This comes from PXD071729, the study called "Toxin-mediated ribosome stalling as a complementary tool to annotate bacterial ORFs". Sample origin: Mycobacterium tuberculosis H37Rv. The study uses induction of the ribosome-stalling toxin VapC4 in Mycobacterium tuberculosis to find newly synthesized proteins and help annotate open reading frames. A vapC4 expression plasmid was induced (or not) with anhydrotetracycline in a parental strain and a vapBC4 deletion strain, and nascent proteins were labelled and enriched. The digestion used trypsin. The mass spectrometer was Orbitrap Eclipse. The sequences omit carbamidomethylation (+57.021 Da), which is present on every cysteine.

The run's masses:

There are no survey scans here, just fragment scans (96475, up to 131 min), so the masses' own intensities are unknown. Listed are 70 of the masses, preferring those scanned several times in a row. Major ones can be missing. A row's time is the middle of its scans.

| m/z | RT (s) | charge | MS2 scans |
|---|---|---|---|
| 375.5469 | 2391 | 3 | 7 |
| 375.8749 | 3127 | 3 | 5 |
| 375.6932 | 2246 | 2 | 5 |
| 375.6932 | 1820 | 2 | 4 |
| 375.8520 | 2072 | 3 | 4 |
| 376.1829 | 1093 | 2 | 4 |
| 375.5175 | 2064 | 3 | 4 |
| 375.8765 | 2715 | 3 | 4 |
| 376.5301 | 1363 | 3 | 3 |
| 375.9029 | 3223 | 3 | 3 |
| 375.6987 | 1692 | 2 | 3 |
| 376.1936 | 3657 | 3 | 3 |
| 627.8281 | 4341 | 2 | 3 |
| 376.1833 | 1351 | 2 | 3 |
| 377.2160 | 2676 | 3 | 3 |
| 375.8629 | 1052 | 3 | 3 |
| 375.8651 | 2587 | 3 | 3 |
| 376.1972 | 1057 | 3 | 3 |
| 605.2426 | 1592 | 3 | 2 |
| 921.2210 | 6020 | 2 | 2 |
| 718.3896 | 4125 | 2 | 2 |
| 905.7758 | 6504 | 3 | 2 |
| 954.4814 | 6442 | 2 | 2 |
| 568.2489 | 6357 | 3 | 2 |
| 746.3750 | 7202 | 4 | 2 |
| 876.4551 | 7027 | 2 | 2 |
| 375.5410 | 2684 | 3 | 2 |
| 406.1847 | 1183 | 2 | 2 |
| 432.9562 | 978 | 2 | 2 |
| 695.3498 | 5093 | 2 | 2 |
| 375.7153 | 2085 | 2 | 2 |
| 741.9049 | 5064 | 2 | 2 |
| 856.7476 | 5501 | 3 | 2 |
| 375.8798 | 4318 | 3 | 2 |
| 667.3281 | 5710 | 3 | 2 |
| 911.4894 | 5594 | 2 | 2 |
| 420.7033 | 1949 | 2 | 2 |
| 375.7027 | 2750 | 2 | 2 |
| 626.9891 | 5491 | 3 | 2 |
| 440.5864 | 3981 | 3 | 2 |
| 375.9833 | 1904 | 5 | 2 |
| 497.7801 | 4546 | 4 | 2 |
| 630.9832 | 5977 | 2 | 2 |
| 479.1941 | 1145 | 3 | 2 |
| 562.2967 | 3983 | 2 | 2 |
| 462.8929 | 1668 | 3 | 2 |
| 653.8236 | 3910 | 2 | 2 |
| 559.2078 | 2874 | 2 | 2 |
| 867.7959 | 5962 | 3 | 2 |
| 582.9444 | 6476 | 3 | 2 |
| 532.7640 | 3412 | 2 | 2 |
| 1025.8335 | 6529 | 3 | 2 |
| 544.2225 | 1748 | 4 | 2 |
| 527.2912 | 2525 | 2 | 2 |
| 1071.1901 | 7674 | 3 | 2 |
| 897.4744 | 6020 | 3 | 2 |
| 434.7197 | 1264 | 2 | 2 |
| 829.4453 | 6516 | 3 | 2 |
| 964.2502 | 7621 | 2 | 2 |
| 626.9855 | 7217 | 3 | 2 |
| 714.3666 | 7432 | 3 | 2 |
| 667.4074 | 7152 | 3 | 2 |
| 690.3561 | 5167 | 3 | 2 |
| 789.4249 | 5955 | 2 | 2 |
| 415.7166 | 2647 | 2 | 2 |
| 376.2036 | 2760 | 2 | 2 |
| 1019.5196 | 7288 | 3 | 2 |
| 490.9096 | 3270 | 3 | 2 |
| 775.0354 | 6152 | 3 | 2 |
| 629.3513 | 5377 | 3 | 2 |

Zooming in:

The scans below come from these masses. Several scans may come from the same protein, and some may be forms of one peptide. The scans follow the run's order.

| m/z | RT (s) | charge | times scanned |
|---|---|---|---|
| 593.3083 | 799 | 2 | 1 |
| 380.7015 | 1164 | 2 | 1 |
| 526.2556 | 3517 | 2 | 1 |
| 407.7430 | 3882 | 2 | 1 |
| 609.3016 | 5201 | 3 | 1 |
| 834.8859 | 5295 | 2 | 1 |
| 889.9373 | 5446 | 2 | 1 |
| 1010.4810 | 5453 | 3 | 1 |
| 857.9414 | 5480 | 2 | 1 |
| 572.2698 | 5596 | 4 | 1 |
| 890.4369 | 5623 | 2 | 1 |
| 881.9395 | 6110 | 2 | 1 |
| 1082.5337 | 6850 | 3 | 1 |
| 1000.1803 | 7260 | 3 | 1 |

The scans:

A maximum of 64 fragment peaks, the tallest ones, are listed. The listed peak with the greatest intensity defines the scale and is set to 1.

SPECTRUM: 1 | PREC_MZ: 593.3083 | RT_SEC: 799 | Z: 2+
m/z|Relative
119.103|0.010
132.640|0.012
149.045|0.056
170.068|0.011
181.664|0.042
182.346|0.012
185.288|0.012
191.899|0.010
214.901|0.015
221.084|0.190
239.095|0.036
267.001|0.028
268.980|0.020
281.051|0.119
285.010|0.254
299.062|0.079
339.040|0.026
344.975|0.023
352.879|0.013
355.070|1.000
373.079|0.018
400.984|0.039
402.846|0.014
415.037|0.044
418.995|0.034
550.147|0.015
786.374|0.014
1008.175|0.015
Leading candidate: unassigned

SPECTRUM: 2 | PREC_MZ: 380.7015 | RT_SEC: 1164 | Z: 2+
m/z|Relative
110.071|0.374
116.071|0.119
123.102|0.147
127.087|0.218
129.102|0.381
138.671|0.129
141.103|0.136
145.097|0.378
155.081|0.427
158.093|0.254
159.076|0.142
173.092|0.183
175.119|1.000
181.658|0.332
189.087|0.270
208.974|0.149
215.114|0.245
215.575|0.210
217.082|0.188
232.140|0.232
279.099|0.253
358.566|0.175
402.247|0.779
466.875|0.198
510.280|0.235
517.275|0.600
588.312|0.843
Leading candidate: ATADAVGR
Match probability: 0.99
Protein: Vesiculogenesis and immune response regulator (virR, P96277)
Peak assignments: a2 = 145.097, b2-H2O = 155.081, y1-NH3 = 158.093, b2 = 173.092, y1 = 175.119, y2-NH3 = 215.114, y2 = 232.140, y4 = 402.247, y5 = 517.275, y6 = 588.312

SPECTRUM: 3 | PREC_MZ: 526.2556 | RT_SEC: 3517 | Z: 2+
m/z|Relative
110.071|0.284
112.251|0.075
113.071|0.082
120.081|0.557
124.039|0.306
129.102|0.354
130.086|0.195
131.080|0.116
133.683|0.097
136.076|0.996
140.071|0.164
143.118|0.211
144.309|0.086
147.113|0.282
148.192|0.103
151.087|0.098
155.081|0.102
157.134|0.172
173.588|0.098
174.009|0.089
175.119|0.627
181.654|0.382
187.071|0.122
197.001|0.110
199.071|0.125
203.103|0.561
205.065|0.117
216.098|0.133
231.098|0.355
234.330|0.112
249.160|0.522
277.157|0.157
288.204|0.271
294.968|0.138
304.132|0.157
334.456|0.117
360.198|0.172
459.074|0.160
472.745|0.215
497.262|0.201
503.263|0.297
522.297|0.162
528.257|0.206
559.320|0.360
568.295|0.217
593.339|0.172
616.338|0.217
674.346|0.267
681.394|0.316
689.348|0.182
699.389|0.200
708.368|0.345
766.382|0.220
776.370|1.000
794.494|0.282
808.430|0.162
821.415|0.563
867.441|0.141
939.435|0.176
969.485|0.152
Leading candidate: TEFDAAEIR
Match probability: 0.98
Protein: Probable alpha-glucosidase AglA (Maltase) (Glucoinvertase) (Glucosidosucrase) (Maltase-glucoamylase) (Lysosomal alpha-glucosidase) (Acid maltase) (aglA, O53198)
Peak assignments: Imm-F = 120.081, y1 = 175.119, a2 = 203.103, b2 = 231.098, y2 = 288.204, y5 = 559.320, y6 = 674.346, y7 = 821.415

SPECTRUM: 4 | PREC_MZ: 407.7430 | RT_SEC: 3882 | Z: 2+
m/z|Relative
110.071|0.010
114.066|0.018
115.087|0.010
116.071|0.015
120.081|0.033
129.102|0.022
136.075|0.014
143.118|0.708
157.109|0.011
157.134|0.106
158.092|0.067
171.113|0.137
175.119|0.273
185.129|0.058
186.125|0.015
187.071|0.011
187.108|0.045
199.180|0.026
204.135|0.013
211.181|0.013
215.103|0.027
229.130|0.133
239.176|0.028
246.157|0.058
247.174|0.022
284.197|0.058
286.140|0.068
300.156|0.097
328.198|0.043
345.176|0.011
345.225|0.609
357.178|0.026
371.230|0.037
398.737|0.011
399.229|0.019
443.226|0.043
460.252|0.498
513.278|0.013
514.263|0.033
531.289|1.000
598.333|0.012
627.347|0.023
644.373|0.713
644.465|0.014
Leading candidate: GLLADVAR
Match probability: 0.99
Protein: ECF RNA polymerase sigma factor SigH (sigH, P9WGH9)
Peak assignments: a2 = 143.118, y1-H2O = 157.109, internal LA-CO = 157.134, y1-NH3 = 158.092, b2 = 171.113, y1 = 175.119, internal LA = 185.129, internal AD = 187.071, internal DV-CO = 187.108, internal DV = 215.103, y2-NH3 = 229.130, y2 = 246.157, b3 = 284.197, internal ADV = 286.140, internal LAD = 300.156, y3-NH3 = 328.198, y3 = 345.225, internal ADVA = 357.178, p-H2O 2+ = 398.737, p-NH3 2+ = 399.229, y4-NH3 = 443.226, y4 = 460.252, y5-H2O = 513.278, y5-NH3 = 514.263, y5 = 531.289, y6-NH3 = 627.347, y6 = 644.373

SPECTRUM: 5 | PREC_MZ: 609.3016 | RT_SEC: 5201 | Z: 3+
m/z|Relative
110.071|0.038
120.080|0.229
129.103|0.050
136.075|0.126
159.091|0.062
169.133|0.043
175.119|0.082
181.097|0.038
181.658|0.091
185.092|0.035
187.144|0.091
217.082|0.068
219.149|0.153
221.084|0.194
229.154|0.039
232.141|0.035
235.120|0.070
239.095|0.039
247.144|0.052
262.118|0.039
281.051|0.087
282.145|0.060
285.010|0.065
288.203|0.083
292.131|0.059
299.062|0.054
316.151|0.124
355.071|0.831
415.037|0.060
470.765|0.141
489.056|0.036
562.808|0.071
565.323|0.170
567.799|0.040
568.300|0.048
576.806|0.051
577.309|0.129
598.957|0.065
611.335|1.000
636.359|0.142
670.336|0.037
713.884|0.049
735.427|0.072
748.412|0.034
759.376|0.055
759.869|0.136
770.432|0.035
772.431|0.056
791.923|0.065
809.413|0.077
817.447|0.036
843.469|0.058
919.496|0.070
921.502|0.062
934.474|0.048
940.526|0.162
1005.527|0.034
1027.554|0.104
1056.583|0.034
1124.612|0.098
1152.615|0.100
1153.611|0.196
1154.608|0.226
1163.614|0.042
Leading candidate: no reliable match

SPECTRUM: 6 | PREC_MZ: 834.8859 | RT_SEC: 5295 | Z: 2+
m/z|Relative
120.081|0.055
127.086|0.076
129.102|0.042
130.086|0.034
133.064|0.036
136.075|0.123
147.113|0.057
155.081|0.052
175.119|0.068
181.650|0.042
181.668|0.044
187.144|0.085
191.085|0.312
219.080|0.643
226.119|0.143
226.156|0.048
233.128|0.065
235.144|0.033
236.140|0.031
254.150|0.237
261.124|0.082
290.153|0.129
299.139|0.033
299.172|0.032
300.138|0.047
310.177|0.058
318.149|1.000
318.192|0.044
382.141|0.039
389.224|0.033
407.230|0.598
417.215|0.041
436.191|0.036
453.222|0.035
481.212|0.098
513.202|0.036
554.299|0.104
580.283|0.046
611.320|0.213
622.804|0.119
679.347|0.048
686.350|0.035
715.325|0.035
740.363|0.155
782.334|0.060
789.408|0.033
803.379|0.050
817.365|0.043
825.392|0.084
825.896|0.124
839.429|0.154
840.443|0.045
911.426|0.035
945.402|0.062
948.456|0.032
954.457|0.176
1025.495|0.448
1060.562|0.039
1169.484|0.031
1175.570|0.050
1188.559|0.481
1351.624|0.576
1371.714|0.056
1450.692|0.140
Leading candidate: M[+15.9949]AVYYADVEGFPYK
Match probability: 0.99
Protein: ECF RNA polymerase sigma factor SigH (sigH, P9WGH9)
Peak assignments: Imm-F = 120.081, y1-H2O = 129.102, y1-NH3 = 130.086, Imm-Y = 136.075, y1 = 147.113, b2-CH4SO = 155.081, a2 = 191.085, b2 = 219.080, internal PY-CO = 233.128, b3-CH4SO = 254.150, internal PY = 261.124, a3 = 290.153, b3-H2O = 300.138, y2 = 310.177, b3 = 318.149, y3 = 407.230, b4-CH4SO = 417.215, b4 = 481.212, internal YYAD = 513.202, y4 = 554.299, y5 = 611.320, y6 = 740.363, y7 = 839.429, y8 = 954.457, y9 = 1025.495, y10 = 1188.559, y11 = 1351.624, y12 = 1450.692

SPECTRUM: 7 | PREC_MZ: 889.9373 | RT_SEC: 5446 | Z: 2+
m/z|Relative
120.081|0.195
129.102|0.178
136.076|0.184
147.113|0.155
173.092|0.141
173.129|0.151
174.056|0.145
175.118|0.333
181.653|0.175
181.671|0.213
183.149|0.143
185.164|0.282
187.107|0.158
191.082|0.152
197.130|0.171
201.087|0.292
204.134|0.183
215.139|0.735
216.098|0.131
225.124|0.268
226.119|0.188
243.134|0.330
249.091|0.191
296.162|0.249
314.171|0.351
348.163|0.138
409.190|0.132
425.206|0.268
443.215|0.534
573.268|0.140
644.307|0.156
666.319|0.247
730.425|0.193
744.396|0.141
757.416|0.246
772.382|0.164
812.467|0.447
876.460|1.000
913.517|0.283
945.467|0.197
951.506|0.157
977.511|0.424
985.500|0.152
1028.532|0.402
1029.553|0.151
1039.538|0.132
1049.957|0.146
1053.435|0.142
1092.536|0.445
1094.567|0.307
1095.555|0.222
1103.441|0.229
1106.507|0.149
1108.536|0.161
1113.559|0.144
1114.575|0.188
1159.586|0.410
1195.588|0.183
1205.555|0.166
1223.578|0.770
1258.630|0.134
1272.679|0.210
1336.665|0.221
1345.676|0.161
Leading candidate: EIAEIMDTPIGTVM[+15.9949]SR
Match probability: 0.99
Protein: ECF RNA polymerase sigma factor SigH (sigH, P9WGH9)
Peak assignments: internal AE-CO = 173.092, y1 = 175.118, internal AE = 201.087, a2 = 215.139, b2-H2O = 225.124, b2 = 243.134, b3-H2O = 296.162, b3 = 314.171, y3 = 409.190, b4-H2O = 425.206, b4 = 443.215, y6 = 666.319, y8-CH4SO = 812.467, y8 = 876.460, y9-CH4SO = 913.517, y9 = 977.511, y10-CH4SO = 1028.532, y10 = 1092.536, b10 = 1113.559, y11-CH4SO = 1159.586, y11-H2O = 1205.555, y11 = 1223.578, y12 = 1336.665

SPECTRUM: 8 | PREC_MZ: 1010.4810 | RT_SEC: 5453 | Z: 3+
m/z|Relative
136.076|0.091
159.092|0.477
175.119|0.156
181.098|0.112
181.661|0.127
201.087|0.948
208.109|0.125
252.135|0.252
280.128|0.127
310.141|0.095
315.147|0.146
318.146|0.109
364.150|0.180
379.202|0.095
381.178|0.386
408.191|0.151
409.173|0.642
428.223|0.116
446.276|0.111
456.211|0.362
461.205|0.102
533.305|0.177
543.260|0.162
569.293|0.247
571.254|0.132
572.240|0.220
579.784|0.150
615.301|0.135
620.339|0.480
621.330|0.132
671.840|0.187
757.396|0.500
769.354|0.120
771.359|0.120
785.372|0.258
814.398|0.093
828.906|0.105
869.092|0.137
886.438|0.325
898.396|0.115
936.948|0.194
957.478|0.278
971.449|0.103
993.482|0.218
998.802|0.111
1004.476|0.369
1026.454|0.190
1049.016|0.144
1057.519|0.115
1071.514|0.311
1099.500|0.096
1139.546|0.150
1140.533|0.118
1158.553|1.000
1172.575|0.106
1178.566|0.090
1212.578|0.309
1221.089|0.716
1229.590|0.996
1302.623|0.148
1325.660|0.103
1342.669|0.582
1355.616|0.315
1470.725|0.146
Leading candidate: QPAEYPTEQITDWQLASNAEHSSTGLR
Match probability: 0.99
Protein: ECF RNA polymerase sigma factor SigH (sigH, P9WGH9)
Peak assignments: Imm-Y = 136.076, Imm-W = 159.092, y1 = 175.119, internal AE = 201.087, b2-H2O = 208.109, b3-NH3 = 280.128, internal WQ = 315.147, internal AEY = 364.150, y7 2+ = 379.202, b4-H2O = 408.191, b4-NH3 = 409.173, y4 = 446.276, internal PTEQ = 456.211, internal PAEY = 461.205, y5 = 533.305, internal DWQL = 543.260, internal PTEQI = 569.293, b5-H2O = 571.254, b5-NH3 = 572.240, y11 2+ = 579.784, y12 2+ = 615.301, y6 = 620.339, y13 2+ = 671.840, y7 = 757.396, b7-H2O = 769.354, y15 2+ = 828.906, y8 = 886.438, b8-H2O = 898.396, y17 2+ = 936.948, y9 = 957.478, y18 2+ = 993.482, p-H2O 3+ = 1004.476, b9-H2O = 1026.454, y19-NH3 2+ = 1049.016, y19 2+ = 1057.519, y10 = 1071.514, b10-H2O = 1139.546, b10-NH3 = 1140.533, y11 = 1158.553, y21 2+ = 1172.575, y12-NH3 = 1212.578, y22 2+ = 1221.089, y12 = 1229.590, y23 2+ = 1302.623, y13-NH3 = 1325.660, y13 = 1342.669, b12-H2O = 1355.616, y14 = 1470.725

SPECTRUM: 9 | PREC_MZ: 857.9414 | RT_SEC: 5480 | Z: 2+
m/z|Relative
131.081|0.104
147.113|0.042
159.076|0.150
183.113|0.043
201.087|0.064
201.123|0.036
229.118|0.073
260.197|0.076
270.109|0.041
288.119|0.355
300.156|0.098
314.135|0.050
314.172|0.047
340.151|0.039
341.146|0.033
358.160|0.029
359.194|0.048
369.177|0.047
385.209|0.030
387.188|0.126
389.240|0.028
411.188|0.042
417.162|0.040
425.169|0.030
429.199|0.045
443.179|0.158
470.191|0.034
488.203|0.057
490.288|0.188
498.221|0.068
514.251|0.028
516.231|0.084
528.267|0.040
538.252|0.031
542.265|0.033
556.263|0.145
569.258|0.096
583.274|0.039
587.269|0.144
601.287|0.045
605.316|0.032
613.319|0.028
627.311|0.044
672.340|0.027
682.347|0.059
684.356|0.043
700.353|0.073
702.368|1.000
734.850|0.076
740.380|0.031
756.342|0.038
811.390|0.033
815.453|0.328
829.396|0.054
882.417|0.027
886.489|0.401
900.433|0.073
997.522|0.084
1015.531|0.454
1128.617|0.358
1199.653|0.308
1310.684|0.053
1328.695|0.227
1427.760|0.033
Leading candidate: SAEVEALEALPDTEIK
Match probability: 0.99
Protein: ECF RNA polymerase sigma factor SigH (sigH, P9WGH9)
Peak assignments: a2 = 131.081, y1 = 147.113, b2 = 159.076, internal AE = 201.087, internal EV-CO = 201.123, internal EV = 229.118, y2 = 260.197, b3-H2O = 270.109, b3 = 288.119, internal AEV = 300.156, internal PDT = 314.135, internal EAL = 314.172, internal EVE-H2O = 340.151, internal EVE = 358.160, a4 = 359.194, b4-H2O = 369.177, internal ALEA = 385.209, b4 = 387.188, y3 = 389.240, internal AEVE = 429.199, internal PDTE = 443.179, y4 = 490.288, b5-H2O = 498.221, b5 = 516.231, internal PDTEI = 556.263, b6-H2O = 569.258, b6 = 587.269, y5 = 605.316, b7-H2O = 682.347, y6-H2O = 684.356, b7 = 700.353, y6 = 702.368, b8-H2O = 811.390, y7 = 815.453, b8 = 829.396, b9-H2O = 882.417, y8 = 886.489, b9 = 900.433, y9-H2O = 997.522, y9 = 1015.531, y10 = 1128.617, y11 = 1199.653, y12-H2O = 1310.684, y12 = 1328.695, y13 = 1427.760

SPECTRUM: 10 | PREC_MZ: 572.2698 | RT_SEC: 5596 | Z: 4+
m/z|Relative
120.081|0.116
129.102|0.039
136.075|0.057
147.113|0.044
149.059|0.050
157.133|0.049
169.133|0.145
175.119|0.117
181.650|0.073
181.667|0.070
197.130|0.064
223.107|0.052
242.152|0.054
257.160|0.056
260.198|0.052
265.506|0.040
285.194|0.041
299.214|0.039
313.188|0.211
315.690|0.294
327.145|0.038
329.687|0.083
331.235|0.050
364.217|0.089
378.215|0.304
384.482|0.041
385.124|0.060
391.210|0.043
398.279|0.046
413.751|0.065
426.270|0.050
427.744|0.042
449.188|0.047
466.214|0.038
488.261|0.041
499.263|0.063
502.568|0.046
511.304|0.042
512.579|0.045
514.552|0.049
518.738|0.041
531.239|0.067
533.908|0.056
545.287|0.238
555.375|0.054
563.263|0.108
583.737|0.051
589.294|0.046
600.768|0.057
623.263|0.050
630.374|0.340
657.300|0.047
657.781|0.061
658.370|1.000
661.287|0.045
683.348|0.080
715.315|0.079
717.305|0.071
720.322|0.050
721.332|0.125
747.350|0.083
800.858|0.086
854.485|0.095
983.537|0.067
Leading candidate: none found

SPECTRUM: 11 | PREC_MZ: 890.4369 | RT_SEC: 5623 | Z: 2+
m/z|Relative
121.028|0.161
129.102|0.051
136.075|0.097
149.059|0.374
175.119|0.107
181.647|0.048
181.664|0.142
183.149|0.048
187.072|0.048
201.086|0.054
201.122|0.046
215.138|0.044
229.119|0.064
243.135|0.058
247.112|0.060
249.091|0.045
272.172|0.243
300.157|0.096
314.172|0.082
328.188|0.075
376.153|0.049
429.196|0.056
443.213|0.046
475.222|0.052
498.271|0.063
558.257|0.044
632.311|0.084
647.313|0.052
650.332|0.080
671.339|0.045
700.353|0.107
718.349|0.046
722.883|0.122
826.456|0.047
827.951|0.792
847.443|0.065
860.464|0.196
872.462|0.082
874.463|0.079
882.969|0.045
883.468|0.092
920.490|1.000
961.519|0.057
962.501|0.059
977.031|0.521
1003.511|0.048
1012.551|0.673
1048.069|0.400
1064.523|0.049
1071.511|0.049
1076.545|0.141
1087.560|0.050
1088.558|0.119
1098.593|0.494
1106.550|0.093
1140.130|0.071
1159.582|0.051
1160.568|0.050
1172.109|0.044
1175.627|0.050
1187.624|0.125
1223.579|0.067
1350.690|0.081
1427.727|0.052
Leading candidate: EIAEIM[+15.9949]DTPIGTVMSR with an M+1 precursor
Match probability: 0.90
Protein: ECF RNA polymerase sigma factor SigH (sigH, P9WGH9)
Peak assignments: y1 = 175.119, a2 = 215.138, b2 = 243.135, b3 = 314.172, b4 = 443.213, y6 = 650.332, y8 = 860.464, y9 = 961.519, y10 = 1076.545, y11-CH4SO = 1159.582, y11 = 1223.579

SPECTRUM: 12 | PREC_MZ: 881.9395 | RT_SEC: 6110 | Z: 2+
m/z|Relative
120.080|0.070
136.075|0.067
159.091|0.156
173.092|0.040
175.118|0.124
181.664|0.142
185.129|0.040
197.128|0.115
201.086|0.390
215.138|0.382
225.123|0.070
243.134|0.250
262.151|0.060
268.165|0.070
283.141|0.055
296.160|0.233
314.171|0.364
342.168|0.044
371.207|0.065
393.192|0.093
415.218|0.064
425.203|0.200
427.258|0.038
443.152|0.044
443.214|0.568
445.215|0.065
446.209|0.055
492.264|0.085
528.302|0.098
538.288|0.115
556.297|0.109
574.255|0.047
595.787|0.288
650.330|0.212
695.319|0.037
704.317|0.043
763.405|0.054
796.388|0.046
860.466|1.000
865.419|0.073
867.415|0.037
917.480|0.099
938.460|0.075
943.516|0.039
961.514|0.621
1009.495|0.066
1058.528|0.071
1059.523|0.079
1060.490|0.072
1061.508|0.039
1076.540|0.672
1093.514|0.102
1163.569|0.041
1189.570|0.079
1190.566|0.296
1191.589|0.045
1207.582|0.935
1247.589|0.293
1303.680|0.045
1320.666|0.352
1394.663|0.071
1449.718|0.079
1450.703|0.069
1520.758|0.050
Against scan 7, this peptide measures about 16.00 Da lighter. Shared peaks include scan 7's b2, b3, b4 and y1. Moved by the same mass: that scan's y3 to 393.192, y6 to 650.330, y8 to 860.466, y9 to 961.514, y10 to 1076.540.
Leading candidate: EIAEIMDTPIGTVMSR
Match probability: 0.99
Protein: ECF RNA polymerase sigma factor SigH (sigH, P9WGH9)
Peak assignments: internal AE-CO = 173.092, y1 = 175.118, internal IA = 185.129, internal AE = 201.086, a2 = 215.138, b2-H2O = 225.123, b2 = 243.134, y2 = 262.151, internal PIG = 268.165, b3-H2O = 296.160, b3 = 314.171, y3 = 393.192, a4 = 415.218, b4-H2O = 425.203, internal IAEI = 427.258, b4 = 443.214, internal AEIM = 445.215, y4 = 492.264, a5 = 528.302, b5-H2O = 538.288, b5 = 556.297, y11-NH3 2+ = 595.787, y6 = 650.330, y8 = 860.466, y9 = 961.514, y10-H2O = 1058.528, y10-NH3 = 1059.523, y10 = 1076.540, y11-H2O = 1189.570, y11 = 1207.582, y12 = 1320.666, y13 = 1449.718, y14 = 1520.758

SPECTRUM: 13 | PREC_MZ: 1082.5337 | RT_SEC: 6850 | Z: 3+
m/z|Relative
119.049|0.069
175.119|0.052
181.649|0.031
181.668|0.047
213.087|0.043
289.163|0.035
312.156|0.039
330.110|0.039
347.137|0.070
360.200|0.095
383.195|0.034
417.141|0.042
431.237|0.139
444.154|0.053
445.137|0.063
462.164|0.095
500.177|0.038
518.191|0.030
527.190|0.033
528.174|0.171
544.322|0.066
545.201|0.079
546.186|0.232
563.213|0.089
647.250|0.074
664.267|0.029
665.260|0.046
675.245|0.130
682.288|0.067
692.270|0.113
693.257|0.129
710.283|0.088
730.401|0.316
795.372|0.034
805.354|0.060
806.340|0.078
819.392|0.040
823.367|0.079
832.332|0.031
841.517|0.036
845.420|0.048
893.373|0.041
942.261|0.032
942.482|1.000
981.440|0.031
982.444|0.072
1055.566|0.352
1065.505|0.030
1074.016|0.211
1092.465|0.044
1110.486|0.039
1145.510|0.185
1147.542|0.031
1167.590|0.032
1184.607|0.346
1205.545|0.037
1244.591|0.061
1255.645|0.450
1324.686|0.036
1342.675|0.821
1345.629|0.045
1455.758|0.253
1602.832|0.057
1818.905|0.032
Leading candidate: AAGFTVTDVGNLSLPDVAATTVYYTEVEGER
Match probability: 0.60
Could also be: something unlisted (0.40)
Protein: Vesiculogenesis and immune response regulator (virR, P96277), if the peptide is right
Peak assignments: y1 = 175.119, y7 = 819.392, y8 = 982.444, y9 = 1145.510, y10 = 1244.591, y11 = 1345.629

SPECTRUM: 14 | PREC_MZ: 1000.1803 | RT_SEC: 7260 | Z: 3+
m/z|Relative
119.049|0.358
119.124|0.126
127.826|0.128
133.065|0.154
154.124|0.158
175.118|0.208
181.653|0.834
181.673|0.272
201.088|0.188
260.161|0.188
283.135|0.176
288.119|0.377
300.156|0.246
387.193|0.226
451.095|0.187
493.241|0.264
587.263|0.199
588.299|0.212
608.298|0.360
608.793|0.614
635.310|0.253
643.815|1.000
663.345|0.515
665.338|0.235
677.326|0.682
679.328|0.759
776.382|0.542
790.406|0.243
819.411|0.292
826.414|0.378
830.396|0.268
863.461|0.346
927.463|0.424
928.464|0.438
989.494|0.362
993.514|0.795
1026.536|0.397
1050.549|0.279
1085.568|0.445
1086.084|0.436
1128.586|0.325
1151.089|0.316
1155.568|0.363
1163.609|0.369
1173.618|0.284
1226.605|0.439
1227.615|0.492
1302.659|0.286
Against scan 9, this peptide measures about 1283.65 Da heavier. Shared peaks include that scan's b3, b4 and b6.
Leading candidate: SAEVEALEALPDTEIKEALQALPEEFR
Match probability: 0.90
Protein: ECF RNA polymerase sigma factor SigH (sigH, P9WGH9)
Peak assignments: y1 = 175.118, b3 = 288.119, internal AEV = 300.156, b4 = 387.193, b6 = 587.263, y5 = 677.326, y6 = 790.406, y8 = 989.494, y17 2+ = 993.514, y19 2+ = 1085.568, y10 = 1173.618, y11 = 1302.659

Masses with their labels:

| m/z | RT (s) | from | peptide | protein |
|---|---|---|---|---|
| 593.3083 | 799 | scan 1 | no label | - |
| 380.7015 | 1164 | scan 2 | ATADAVGR | virR |
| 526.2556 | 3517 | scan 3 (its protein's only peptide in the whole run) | TEFDAAEIR | aglA (rests on one peptide) |
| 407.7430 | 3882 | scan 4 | GLLADVAR | sigH |
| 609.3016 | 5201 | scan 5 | no label | - |
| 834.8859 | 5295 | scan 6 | M[+15.9949]AVYYADVEGFPYK | sigH |
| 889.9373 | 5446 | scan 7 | EIAEIMDTPIGTVM[+15.9949]SR | sigH |
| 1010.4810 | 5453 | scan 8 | QPAEYPTEQITDWQLASNAEHSSTGLR | sigH |
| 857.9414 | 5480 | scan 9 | SAEVEALEALPDTEIK | sigH |
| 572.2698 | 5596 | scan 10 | no label | - |
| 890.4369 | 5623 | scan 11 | EIAEIM[+15.9949]DTPIGTVMSR with an M+1 precursor | sigH |
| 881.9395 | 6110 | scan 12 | EIAEIMDTPIGTVMSR | sigH |
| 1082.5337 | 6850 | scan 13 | AAGFTVTDVGNLSLPDVAATTVYYTEVEGER (uncertain) | virR, if the peptide is right |
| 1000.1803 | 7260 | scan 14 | SAEVEALEALPDTEIKEALQALPEEFR | sigH |

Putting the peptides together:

- Scans 4, 6, 7, 8, 9, 11, 12 and 14: 6 peptides of ECF RNA polymerase sigma factor SigH (sigH, P9WGH9). These scans cover residues 100-183 and 193-200 of its 216 residues.